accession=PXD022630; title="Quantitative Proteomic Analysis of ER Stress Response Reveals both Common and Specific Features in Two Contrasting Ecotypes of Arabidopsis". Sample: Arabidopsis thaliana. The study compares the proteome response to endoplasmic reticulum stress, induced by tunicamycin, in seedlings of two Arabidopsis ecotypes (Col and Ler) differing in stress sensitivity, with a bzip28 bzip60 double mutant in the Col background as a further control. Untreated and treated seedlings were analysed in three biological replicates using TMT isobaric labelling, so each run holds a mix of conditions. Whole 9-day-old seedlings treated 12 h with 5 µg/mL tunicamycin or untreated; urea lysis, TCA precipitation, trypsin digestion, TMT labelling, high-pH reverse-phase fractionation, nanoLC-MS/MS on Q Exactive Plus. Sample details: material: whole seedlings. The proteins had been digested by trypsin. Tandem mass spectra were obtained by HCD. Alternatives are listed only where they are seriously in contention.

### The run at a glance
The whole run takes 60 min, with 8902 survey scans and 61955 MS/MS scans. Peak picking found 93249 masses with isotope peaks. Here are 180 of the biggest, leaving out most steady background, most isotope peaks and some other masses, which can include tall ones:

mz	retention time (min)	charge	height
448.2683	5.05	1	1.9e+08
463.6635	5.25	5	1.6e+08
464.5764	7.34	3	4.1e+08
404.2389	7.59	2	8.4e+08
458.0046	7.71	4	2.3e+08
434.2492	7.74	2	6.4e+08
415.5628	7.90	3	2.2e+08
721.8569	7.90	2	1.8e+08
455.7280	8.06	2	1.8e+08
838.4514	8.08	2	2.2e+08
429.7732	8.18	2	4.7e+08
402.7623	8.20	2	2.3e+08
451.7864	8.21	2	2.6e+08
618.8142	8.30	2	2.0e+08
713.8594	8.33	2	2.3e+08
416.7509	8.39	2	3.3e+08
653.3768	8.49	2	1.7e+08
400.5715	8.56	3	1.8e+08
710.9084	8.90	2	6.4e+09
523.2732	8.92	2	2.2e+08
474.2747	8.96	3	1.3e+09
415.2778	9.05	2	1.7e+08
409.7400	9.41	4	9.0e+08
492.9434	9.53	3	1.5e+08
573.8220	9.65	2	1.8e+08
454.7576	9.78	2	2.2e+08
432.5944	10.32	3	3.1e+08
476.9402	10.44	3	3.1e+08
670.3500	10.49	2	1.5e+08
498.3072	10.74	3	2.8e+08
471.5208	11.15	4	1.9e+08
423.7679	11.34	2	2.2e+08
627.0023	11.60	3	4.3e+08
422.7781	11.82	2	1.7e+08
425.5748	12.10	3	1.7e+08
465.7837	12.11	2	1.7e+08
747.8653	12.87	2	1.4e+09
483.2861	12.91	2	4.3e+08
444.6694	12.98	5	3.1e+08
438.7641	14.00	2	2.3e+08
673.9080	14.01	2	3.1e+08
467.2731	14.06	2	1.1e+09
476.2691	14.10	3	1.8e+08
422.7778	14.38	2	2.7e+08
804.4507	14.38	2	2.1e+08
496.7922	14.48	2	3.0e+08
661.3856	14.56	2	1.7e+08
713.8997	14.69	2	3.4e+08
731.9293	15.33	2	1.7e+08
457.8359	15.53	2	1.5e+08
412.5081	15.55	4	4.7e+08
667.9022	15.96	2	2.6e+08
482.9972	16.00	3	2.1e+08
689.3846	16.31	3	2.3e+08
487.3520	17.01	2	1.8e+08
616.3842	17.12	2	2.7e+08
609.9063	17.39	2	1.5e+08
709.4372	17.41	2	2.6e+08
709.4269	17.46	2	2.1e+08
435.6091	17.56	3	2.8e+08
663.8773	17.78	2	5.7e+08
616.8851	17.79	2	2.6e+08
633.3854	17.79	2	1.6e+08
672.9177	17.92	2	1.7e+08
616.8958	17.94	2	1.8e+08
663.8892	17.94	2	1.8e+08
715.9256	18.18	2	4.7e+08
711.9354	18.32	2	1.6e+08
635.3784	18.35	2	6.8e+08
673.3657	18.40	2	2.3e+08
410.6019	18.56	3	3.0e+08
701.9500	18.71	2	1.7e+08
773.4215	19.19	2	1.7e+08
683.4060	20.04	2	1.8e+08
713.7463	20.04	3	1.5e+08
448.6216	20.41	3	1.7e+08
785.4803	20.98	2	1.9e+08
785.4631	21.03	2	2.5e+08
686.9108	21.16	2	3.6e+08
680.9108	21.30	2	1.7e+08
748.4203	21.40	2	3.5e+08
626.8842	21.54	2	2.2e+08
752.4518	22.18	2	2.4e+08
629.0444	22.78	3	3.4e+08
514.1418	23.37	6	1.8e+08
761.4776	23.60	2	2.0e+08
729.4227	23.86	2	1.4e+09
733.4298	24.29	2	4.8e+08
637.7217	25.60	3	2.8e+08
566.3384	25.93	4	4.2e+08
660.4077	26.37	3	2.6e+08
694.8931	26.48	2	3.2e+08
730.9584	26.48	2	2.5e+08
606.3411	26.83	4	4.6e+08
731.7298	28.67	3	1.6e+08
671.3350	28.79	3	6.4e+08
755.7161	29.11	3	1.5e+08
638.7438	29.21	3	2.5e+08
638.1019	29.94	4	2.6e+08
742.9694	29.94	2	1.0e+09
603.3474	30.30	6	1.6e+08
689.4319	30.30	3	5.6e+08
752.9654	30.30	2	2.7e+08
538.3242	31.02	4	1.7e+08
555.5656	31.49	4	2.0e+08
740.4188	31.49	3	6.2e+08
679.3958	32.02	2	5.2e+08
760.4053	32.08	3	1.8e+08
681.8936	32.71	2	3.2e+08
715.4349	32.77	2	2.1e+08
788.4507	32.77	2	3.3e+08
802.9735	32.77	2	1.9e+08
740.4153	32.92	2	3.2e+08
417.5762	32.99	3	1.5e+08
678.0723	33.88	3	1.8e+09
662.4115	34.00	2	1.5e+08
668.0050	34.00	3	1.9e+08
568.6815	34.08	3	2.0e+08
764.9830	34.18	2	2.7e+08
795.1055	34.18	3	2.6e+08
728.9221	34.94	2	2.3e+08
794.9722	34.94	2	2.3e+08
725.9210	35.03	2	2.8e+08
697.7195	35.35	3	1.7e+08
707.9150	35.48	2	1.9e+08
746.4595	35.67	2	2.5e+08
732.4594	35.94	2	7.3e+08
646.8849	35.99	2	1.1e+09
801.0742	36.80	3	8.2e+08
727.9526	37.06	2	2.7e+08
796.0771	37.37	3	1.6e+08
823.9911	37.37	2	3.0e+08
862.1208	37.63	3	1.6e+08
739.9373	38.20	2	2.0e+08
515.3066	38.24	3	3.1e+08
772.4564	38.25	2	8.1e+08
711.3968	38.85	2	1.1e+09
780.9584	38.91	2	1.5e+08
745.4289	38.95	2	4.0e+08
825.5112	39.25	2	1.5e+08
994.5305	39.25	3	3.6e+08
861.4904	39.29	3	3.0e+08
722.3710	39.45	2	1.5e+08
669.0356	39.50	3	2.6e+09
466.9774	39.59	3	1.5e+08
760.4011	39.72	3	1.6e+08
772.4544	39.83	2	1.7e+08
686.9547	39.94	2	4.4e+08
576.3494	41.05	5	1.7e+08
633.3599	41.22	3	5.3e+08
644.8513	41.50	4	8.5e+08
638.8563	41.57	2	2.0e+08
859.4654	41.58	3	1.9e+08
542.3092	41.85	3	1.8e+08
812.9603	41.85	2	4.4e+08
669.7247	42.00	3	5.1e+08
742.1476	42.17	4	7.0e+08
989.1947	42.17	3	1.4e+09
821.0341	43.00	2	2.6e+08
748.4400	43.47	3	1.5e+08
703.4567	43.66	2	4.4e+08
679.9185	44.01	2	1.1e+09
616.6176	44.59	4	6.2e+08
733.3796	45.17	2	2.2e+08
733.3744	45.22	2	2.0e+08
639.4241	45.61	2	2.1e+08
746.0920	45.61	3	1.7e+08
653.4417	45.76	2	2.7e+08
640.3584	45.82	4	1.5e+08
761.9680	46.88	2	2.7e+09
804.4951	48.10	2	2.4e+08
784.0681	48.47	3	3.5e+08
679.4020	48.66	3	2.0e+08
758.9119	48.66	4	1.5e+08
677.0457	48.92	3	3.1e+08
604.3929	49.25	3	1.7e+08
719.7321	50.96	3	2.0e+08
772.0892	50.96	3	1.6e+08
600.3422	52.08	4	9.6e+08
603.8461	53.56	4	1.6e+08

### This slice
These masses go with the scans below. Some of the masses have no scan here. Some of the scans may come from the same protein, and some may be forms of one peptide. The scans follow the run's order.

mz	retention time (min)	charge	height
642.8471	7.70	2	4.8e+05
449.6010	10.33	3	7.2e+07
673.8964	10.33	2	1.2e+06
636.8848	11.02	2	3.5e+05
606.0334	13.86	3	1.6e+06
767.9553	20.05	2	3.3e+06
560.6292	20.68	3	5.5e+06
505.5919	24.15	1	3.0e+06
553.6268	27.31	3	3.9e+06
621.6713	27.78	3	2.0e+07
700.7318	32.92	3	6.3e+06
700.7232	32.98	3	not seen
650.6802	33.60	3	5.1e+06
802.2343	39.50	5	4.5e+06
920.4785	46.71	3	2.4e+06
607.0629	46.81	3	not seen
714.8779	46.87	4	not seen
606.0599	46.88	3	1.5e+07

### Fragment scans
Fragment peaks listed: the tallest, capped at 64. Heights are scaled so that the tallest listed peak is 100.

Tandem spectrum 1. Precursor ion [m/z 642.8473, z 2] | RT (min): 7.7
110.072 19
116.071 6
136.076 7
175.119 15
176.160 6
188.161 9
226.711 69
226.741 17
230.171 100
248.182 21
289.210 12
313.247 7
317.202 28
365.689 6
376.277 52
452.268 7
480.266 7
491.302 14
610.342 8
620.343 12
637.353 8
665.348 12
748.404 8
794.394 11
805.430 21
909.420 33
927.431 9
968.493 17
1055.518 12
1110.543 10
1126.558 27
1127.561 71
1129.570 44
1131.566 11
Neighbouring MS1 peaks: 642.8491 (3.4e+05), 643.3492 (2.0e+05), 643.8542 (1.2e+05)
Potential peptides:
1. [+229.1629]-SYGQEDK[+229.1629], high
Labelled peaks: imm. Y (136.076), cleaved tag (230.171), a1 (289.210), b1 (317.202), y1 (376.277), a2 (452.268), b2 (480.266), y2 (491.302), y3 (620.343), a4 (637.353), b4 (665.348), y4 (748.404), b5 (794.394), y5 (805.430), b6 (909.420), y6 (968.493)

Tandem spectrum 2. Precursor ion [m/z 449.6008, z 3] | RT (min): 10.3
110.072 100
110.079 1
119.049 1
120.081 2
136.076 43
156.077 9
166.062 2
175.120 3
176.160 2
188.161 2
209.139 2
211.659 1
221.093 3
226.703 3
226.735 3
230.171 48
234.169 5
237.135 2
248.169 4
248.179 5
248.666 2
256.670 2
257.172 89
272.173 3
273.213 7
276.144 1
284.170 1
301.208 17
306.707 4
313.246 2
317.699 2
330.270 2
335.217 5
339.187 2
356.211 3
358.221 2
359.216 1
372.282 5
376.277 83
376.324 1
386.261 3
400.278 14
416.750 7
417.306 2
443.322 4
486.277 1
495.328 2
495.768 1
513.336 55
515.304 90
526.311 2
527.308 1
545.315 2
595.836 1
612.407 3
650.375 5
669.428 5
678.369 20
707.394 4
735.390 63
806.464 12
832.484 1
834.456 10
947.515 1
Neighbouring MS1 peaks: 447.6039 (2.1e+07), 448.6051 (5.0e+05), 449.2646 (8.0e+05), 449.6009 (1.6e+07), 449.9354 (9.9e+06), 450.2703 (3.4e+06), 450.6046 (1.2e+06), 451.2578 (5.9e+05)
Potential peptides:
1. [+229.1629]-AVDYGVHK[+229.1629], high
Labelled peaks: imm. H (110.072), imm. Y (136.076), int VH-CO (209.139), int YG (221.093), cleaved tag (230.171), int VH (237.135), y2++ (257.172), a1 (273.213), b1 (301.208), y3++ (306.707), y4++ (335.217), a2 (372.282), y1 (376.277), b2 (400.278), y5++ (416.750), y2-H2O (495.328), y2 (513.336), b3 (515.304), y3 (612.407), a4 (650.375), y4 (669.428), b4 (678.369), a5 (707.394), b5 (735.390), a6 (806.464), y5 (832.484), b6 (834.456), y6 (947.515)

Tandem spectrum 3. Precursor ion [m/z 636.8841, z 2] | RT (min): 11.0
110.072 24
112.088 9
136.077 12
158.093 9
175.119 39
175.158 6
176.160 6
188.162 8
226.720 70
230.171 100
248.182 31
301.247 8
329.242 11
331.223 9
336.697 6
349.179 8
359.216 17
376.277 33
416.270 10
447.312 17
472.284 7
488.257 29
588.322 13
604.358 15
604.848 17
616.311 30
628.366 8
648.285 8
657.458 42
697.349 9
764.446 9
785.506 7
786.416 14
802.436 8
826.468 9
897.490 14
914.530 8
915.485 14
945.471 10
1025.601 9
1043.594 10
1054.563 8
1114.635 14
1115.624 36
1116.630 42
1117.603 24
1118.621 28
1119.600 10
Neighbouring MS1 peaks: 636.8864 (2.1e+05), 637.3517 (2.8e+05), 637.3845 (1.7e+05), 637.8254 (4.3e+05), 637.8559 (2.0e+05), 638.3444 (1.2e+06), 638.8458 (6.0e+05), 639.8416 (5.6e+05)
Potential peptides:
1. [+229.1629]-EEQPLAK[+229.1629], high
Labelled peaks: cleaved tag (230.171), a1 (331.223), b1 (359.216), y1 (376.277), y2 (447.312), b2 (488.257), a3 (588.322), b3 (616.311), precursor-NH3++ (628.366), y4 (657.458), y5 (785.506), b5 (826.468), b6 (897.490), y6 (914.530)

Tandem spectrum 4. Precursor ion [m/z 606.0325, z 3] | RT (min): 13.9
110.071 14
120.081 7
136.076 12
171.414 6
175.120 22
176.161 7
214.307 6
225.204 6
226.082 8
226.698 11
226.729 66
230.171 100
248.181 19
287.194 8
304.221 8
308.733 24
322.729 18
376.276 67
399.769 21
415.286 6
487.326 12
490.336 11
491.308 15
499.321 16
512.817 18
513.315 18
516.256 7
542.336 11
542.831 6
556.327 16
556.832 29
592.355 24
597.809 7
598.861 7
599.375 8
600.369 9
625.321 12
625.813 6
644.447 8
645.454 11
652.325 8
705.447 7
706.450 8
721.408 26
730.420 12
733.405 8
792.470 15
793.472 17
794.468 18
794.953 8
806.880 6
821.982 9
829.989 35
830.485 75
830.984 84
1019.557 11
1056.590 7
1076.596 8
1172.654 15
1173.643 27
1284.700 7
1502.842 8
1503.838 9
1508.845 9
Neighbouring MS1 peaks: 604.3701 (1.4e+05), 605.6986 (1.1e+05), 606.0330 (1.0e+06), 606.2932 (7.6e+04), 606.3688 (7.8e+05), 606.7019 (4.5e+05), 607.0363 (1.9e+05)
Potential peptides:
1. [+229.1629]-GK[+229.1629]PGPESLTDK[+229.1629], high
Labelled peaks: cleaved tag (230.171), b1 (287.194), b2++ (322.729), y1 (376.276), b4++ (399.769), y2 (491.308), b6++ (512.817), b6++ M+1 (513.315), b7++ (556.327), y3 (592.355), precursor-NH3+++ (600.369), b2 (644.447), y4 (705.447), y5 (792.470), y9 (1172.654)

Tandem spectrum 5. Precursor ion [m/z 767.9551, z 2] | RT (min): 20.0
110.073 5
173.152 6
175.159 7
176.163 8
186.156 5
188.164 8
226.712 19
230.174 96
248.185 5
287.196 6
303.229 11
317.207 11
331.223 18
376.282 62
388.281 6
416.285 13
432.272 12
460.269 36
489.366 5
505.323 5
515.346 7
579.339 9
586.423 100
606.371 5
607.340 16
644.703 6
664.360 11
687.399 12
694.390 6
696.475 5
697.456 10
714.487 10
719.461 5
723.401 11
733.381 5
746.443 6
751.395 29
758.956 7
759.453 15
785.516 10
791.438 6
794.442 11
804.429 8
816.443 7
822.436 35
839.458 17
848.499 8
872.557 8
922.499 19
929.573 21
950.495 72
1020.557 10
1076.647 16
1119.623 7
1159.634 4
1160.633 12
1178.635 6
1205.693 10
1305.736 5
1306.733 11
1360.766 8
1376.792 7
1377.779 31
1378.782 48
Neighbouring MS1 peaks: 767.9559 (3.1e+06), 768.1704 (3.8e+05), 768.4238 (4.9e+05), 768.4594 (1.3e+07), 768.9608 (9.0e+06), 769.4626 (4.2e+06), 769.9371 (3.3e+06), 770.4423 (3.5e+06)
Potential peptides:
1. [+229.1629]-SVVGDELTEK[+229.1629], very high
Labelled peaks: cleaved tag (230.174), b1 (317.207), y1 (376.282), a2 (388.281), y2 (505.323), b3 (515.346), y3 (606.371), b5 (687.399), y4 (719.461), precursor-H2O++ (758.956), b6 (816.443), y5 (848.499), y7 (1020.557), y8 (1119.623), b9 (1159.634)

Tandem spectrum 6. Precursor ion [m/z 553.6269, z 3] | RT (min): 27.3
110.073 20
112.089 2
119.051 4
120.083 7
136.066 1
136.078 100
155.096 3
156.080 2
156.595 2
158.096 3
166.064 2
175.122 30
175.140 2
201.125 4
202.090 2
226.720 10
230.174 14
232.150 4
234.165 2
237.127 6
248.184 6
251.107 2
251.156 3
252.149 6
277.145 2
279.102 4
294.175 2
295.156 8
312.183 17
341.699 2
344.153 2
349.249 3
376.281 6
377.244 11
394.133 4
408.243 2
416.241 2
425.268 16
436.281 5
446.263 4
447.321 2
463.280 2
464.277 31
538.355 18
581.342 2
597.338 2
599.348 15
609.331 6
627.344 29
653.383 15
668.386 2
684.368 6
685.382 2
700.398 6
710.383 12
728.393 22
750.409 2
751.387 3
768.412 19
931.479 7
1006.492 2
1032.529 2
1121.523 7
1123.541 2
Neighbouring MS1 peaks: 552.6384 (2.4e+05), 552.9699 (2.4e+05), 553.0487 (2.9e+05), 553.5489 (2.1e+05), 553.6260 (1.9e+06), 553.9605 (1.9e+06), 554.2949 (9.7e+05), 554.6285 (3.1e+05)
Potential peptides:
1. [+229.1629]-FSYTYDDLIHR, very high
Labelled peaks: imm. H (110.073), imm. R-NH3 (112.089), imm. F (120.083), imm. Y (136.078), y2++ (156.595), y1-NH3 (158.096), y1 (175.122), cleaved tag (230.174), int SY (251.107), int IH (251.156), int YD (279.102), y2-H2O (294.175), y2-NH3 (295.156), y2 (312.183), int DDL (344.153), a1 (349.249), b1 (377.244), int YDD (394.133), y3-NH3 (408.243), y3 (425.268), a2 (436.281), b2-H2O (446.263), b2 (464.277), y4 (538.355), a3 (599.348), b3-H2O (609.331), b3 (627.344), y5 (653.383), a4 (700.398), b4-H2O (710.383), b4 (728.393), y6-H2O (750.409), y6-NH3 (751.387), y6 (768.412), y7 (931.479), b6 (1006.492), y8 (1032.529), b7 (1121.523)

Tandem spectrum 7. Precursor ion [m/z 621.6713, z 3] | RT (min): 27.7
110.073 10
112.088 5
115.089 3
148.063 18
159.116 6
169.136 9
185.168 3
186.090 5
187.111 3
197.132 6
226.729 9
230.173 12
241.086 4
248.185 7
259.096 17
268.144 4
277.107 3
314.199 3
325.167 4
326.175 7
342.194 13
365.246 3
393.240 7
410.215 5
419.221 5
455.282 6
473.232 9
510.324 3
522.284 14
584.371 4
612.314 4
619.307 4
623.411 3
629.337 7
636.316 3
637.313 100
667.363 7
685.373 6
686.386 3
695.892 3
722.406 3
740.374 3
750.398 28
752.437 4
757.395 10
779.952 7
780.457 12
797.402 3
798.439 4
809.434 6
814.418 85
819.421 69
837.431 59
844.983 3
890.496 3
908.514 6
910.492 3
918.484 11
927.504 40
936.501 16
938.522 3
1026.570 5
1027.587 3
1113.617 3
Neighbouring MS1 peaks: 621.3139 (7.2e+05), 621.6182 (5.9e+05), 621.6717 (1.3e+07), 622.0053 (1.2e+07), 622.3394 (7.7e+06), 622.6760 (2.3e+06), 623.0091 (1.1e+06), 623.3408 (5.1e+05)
Potential peptides:
1. [+229.1629]-YEDISVLGQRPVEE, very high
Labelled peaks: imm. R-NH3 (112.088), y1 (148.063), int SV-CO (159.116), int PV-CO (169.136), int GQ (186.090), int SV (187.111), int PV (197.132), cleaved tag (230.173), y2-H2O (259.096), y2 (277.107), int PVE (326.175), int GQR (342.194), a1 (365.246), b1 (393.240), int LGQR (455.282), y4 (473.232), b2 (522.284), y5-NH3 (612.314), b3-H2O (619.307), y5 (629.337), b3 (637.313), b10++ (695.892), a4 (722.406), y6-NH3 (740.374), b4 (750.398), y6 (757.395), a5 (809.434), y7 (814.418), b5-H2O (819.421), b5 (837.431), a6 (908.514), b6-H2O (918.484), y8 (927.504), b6 (936.501), y9 (1026.570), y9 M+1 (1027.587), y10 (1113.617)

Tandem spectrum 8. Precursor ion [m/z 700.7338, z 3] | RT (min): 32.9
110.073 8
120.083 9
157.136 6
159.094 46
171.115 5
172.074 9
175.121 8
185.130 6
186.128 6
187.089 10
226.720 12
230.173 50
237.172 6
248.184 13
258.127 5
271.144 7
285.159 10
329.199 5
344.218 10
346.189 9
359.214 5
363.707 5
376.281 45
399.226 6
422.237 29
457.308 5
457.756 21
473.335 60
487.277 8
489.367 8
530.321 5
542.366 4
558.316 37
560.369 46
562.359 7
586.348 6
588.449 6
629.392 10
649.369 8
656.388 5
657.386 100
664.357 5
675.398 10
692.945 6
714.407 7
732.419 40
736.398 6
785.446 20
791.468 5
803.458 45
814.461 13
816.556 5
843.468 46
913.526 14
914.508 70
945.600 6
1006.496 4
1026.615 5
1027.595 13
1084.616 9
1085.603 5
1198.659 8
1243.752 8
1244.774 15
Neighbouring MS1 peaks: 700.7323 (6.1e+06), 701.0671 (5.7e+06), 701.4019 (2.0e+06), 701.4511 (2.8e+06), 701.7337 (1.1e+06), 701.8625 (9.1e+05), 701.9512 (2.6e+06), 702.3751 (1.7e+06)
Potential peptides:
1. [+229.1629]-EQAVWALGNVAGDSPK[+229.1629], very high
Labelled peaks: int AL-CO (157.136), imm. W (159.094), int AV (171.115), int GN (172.074), int AL (185.130), cleaved tag (230.173), y2++ (237.172), int WA (258.127), int GNV (271.144), int LGN (285.159), y4-H2O++ (329.199), y1 (376.281), y2 (473.335), b2 (487.277), a3 (530.321), b3 (558.316), y3 (560.369), a4 (629.392), b4 (657.386), y4 (675.398), y5-H2O (714.407), y5 (732.419), y6-H2O (785.446), y6 (803.458), b5 (843.468), b6 (914.508), b7 (1027.595), b8 (1084.616), b8 M+1 (1085.603), b9 (1198.659)

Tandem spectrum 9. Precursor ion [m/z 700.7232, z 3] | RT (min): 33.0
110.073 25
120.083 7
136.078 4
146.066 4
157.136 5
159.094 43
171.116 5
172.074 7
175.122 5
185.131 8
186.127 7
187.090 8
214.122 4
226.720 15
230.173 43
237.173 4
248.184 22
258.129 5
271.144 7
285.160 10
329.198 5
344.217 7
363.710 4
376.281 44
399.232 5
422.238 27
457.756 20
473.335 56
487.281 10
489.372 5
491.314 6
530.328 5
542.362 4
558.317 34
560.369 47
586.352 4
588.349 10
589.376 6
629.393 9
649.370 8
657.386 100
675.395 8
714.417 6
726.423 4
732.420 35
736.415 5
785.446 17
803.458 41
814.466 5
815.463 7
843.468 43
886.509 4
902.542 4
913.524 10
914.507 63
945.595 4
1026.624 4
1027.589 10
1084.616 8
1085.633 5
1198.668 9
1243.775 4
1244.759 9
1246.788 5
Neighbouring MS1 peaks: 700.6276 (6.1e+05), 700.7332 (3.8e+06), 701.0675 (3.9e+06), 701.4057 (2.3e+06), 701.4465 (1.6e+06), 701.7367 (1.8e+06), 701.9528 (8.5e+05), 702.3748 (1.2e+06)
The same precursor as scan 8 and at about the same time. Recurring here: scan 8's b9, y1, y2, y2++, y3, y4, y5 and y6.
Potential peptides:
1. [+229.1629]-EQAVWALGNVAGDSPK[+229.1629], high
Labelled peaks: int AL-CO (157.136), imm. W (159.094), int AV (171.116), int GN (172.074), int AL (185.131), int NV-CO (186.127), int NV (214.122), cleaved tag (230.173), y2++ (237.173), int WA (258.129), int GNV (271.144), int LGN (285.160), y4-H2O++ (329.198), y1 (376.281), y2 (473.335), b2 (487.281), y3-H2O (542.362), b3 (558.317), y3 (560.369), a4 (629.393), b4 (657.386), y4 (675.395), y5 (732.420), y6-H2O (785.446), y6 (803.458), a5 (815.463), b5 (843.468), a6 (886.509), b6 (914.507), b7 (1027.589), b8 (1084.616), b8 M+1 (1085.633), b9 (1198.668)

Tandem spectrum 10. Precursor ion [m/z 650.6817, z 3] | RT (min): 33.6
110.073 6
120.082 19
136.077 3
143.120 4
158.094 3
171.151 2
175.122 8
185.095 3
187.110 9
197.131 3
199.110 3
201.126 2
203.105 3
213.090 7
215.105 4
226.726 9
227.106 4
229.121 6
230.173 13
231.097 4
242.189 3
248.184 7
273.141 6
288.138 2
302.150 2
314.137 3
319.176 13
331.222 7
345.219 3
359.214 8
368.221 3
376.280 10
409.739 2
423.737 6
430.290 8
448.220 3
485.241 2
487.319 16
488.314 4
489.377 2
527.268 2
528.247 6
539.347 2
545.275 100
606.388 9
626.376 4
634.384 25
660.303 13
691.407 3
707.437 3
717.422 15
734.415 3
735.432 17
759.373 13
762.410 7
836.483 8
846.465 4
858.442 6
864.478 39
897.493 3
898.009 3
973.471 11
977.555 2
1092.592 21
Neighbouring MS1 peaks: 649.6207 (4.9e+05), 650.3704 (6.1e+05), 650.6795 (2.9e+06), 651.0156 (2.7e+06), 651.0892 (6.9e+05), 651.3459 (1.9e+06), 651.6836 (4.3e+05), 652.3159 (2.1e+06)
Potential peptides:
1. [+229.1629]-TVGFTEIDVVDPESGR, very high
Labelled peaks: imm. F (120.082), y1-NH3 (158.094), y1 (175.122), int DP-CO (185.095), int DV-CO (187.110), int PE-CO (199.110), int ID-CO (201.126), int TE-CO (203.105), int DP (213.090), int DV (215.105), int PE (227.106), int ID (229.121), cleaved tag (230.173), int TE (231.097), y5++ (273.141), y3-NH3 (302.150), int PES (314.137), y3 (319.176), b1 (331.222), b2 (430.290), y4 (448.220), b3 (487.319), b3 M+1 (488.314), y5-H2O (527.268), y5-NH3 (528.247), y5 (545.275), a4 (606.388), b4 (634.384), y6 (660.303), a5 (707.437), b5-H2O (717.422), b5 (735.432), y7 (759.373), a6 (836.483), b6-H2O (846.465), y8 (858.442), b6 (864.478), y9 (973.471), b7 (977.555), b8 (1092.592)

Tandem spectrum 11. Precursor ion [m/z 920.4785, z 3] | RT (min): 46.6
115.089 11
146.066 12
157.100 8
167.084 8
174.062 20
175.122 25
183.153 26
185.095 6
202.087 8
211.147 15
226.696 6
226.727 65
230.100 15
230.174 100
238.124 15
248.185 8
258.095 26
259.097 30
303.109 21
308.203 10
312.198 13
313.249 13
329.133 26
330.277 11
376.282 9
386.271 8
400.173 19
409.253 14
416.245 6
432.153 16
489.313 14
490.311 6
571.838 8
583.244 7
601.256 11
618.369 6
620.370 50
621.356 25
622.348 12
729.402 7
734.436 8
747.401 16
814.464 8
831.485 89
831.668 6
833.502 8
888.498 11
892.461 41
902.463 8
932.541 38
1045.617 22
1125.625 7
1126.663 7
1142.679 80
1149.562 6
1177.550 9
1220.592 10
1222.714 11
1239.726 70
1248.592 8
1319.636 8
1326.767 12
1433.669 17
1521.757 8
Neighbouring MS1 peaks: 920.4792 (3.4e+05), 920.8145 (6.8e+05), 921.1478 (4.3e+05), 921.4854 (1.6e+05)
Potential peptides:
1. [+42.0106]-MEEMK[+229.1629]PC[+57.0215]AANSPPLTPIGFLER, very high
Labelled peaks: a1 (146.066), int SP-CO (157.100), int SP-H2O (167.084), b1 (174.062), y1 (175.122), int PL-CO (183.153), int SP (185.095), int NS (202.087), int PL (211.147), int PC[+57.0215]-CO (230.100), cleaved tag (230.174), int PC[+57.0215] (258.095), int EE (259.097), b2 (303.109), int PPL (308.203), int PLT (312.198), int PC[+57.0215]A (329.133), int PC[+57.0215]AA (400.173), int PPLT (409.253), y7++ (416.245), b3 (432.153), int MK[+229.1629] (489.313), int MK[+229.1629] M+1 (490.311), y10++ (571.838), int PC[+57.0215]AANS (601.256), int EMK[+229.1629] (618.369), y11++ (620.370), y5 (621.356), y6 (734.436), int EEMK[+229.1629] (747.401), y7-NH3 (814.464), y7 (831.485), b5-H2O (902.463), y8 (932.541), y9 (1045.617), y10 (1142.679), a7 (1149.562), b7 (1177.550), a8 (1220.592), y11-NH3 (1222.714), y11 (1239.726), b8 (1248.592), b9 (1319.636), y12 (1326.767), b10 (1433.669)

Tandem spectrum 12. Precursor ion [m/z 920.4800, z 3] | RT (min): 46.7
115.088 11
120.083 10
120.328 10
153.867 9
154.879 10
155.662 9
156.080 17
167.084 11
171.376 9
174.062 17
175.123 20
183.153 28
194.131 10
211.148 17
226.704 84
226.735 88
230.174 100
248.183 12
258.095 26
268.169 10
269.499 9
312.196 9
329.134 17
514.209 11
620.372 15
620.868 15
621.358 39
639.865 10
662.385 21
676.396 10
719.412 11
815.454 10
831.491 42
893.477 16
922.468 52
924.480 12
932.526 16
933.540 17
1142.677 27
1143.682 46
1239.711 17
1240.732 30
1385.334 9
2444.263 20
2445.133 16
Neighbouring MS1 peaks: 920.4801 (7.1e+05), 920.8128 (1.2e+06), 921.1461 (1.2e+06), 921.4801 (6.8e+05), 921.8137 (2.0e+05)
The same precursor as scan 11 and at about the same time. Shared peaks include that scan's b1, y1, y5, y7, y8, y10 and y11++.
Potential peptides:
1. [+42.0106]-MEEMK[+229.1629]PC[+57.0215]AANSPPLTPIGFLER, high
Labelled peaks: imm. F (120.083), b1 (174.062), y1 (175.123), cleaved tag (230.174), int PIG (268.169), int PLT (312.196), int PC[+57.0215]A (329.134), y11++ (620.372), y11++ M+1 (620.868), y5 (621.358), y7 (831.491), y8 (932.526), y8 M+1 (933.540), y10 (1142.677)

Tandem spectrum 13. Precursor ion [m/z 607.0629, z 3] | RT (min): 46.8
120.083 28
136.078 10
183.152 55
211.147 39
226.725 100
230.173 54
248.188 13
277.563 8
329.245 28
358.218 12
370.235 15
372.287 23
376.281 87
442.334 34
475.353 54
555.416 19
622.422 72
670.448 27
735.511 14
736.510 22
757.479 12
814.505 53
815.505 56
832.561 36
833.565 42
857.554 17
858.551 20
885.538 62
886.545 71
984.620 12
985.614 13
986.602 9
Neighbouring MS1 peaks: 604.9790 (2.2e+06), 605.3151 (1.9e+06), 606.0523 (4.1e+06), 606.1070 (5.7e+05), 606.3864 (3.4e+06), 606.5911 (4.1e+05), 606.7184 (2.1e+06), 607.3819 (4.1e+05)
Potential peptides:
1. [+229.1629]-VIIDSGAVPLFVK[+229.1629] selected as M+3, very high
Labelled peaks: imm. F (120.083), int PL-CO (183.152), int PL (211.147), cleaved tag (230.173), b1 (329.245), int PLF (358.218), y1 (376.281), b2 (442.334), y2 (475.353), b3 (555.416), y3 (622.422), b4 (670.448), y4 (735.511), y4 M+1 (736.510), b5 (757.479), b6 (814.505), b6 M+1 (815.505), y5 (832.561), y5 M+1 (833.565), a7 (857.554), a7 M+1 (858.551), b7 (885.538), b7 M+1 (886.545), b8 (984.620), b8 M+1 (985.614), b8 M+2 (986.602)

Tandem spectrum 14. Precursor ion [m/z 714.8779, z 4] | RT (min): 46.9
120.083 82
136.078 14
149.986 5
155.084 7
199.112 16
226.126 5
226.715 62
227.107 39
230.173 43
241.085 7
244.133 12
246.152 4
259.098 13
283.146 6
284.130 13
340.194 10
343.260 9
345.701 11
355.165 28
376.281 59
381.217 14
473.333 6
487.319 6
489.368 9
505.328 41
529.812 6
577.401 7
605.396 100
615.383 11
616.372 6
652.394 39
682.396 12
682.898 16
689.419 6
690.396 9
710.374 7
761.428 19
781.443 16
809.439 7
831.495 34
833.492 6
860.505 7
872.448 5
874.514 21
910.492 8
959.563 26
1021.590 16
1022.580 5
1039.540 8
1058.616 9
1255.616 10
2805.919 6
Potential peptides:
1. [+229.1629]-LYVPEQVFGPELSEEEEFEK[+229.1629], very high
Labelled peaks: imm. F (120.083), imm. Y (136.078), int GP (155.084), int PE-CO (199.112), int PE (227.107), cleaved tag (230.173), int EE-H2O (241.085), int EE (259.098), int GPE (284.130), int PEL (340.194), b1 (343.260), int PEQ (355.165), y1 (376.281), y2-H2O (487.319), y2 (505.328), a3 (577.401), b3 (605.396), y3 (652.394), precursor-H2O++++ (710.374), y4 (781.443), b5 (831.495), y5 (910.492), b6 (959.563), y6 (1039.540), b7 (1058.616), y8 (1255.616)

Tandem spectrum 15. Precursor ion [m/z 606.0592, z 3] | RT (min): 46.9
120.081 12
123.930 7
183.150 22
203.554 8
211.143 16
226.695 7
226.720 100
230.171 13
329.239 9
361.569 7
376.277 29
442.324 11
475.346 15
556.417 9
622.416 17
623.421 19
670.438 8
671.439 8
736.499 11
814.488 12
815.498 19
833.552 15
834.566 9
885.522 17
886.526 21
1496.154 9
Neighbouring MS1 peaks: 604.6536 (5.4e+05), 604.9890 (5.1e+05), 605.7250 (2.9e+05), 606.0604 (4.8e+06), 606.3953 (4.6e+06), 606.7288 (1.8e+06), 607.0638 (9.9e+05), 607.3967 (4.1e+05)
Potential peptides:
1. [+229.1629]-VIIDSGAVPLFVK[+229.1629], very high
Labelled peaks: imm. F (120.081), cleaved tag (230.171), b1 (329.239), y1 (376.277), b2 (442.324), y2 (475.346), y3 (622.416), b4 (670.438), b6 (814.488), b7 (885.522)

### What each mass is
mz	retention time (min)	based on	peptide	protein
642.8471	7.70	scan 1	[+229.1629]-SYGQEDK[+229.1629]	At2g44200/F6E13.34 (O64855)
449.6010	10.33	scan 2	[+229.1629]-AVDYGVHK[+229.1629]	QCR9
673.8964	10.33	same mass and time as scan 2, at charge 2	[+229.1629]-AVDYGVHK[+229.1629]	QCR9
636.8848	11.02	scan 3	[+229.1629]-EEQPLAK[+229.1629]	At2g44200/F6E13.34 (O64855)
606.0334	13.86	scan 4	[+229.1629]-GK[+229.1629]PGPESLTDK[+229.1629]	hypothetical protein (A0A7G2F653)
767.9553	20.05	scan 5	[+229.1629]-SVVGDELTEK[+229.1629]	hypothetical protein (A0A7G2F653)
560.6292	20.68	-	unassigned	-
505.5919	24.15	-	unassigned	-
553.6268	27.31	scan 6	[+229.1629]-FSYTYDDLIHR	AAE5 (A0A178U7D0)
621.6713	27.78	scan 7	[+229.1629]-YEDISVLGQRPVEE	QCR9
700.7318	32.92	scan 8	[+229.1629]-EQAVWALGNVAGDSPK[+229.1629]	IMPA6 (or a close relative)
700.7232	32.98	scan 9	[+229.1629]-EQAVWALGNVAGDSPK[+229.1629]	IMPA6 (or a close relative)
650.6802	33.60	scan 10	[+229.1629]-TVGFTEIDVVDPESGR	AAE5 (A0A178U7D0)
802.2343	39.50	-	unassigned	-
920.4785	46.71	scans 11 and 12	[+42.0106]-MEEMK[+229.1629]PC[+57.0215]AANSPPLTPIGFLER	AAE5 (A0A178U7D0)
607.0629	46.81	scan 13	[+229.1629]-VIIDSGAVPLFVK[+229.1629] selected as M+3	IMPA6
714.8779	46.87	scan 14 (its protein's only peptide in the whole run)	[+229.1629]-LYVPEQVFGPELSEEEEFEK[+229.1629]	FTSHI1 (rests on one peptide)
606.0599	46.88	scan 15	[+229.1629]-VIIDSGAVPLFVK[+229.1629]	IMPA6

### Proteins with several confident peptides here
- Scans 1 and 3: 2 peptides of At2g44200/F6E13.34 (At2g44200, O64855). These scans cover residues 93-99 and 369-375 of its 493 residues.
- Scans 2 and 7: 2 peptides of Cytochrome b-c1 complex subunit 9, mitochondrial (QCR9, Q9LXJ2). These scans cover residues 41-48 and 59-72 of its 72 residues.
- Scans 4 and 5: 2 peptides of hypothetical protein (AT9943_LOCUS18461, A0A7G2F653). These scans cover residues 807-817 and 924-933 of its 1016 residues.
- Scans 6, 10, 11 and 12: 3 peptides of AAE5 (AXX17_At5g15970, A0A178U7D0). These scans cover residues 1-22, 161-171 and 365-380 of its 552 residues.
- Scans 8, 9, 13 and 15: 2 peptides of Importin subunit alpha-6 (IMPA6, Q9FWY7). These scans cover residues 157-169 and 180-195 of its 538 residues. 1 of the peptides could also come from a close relative.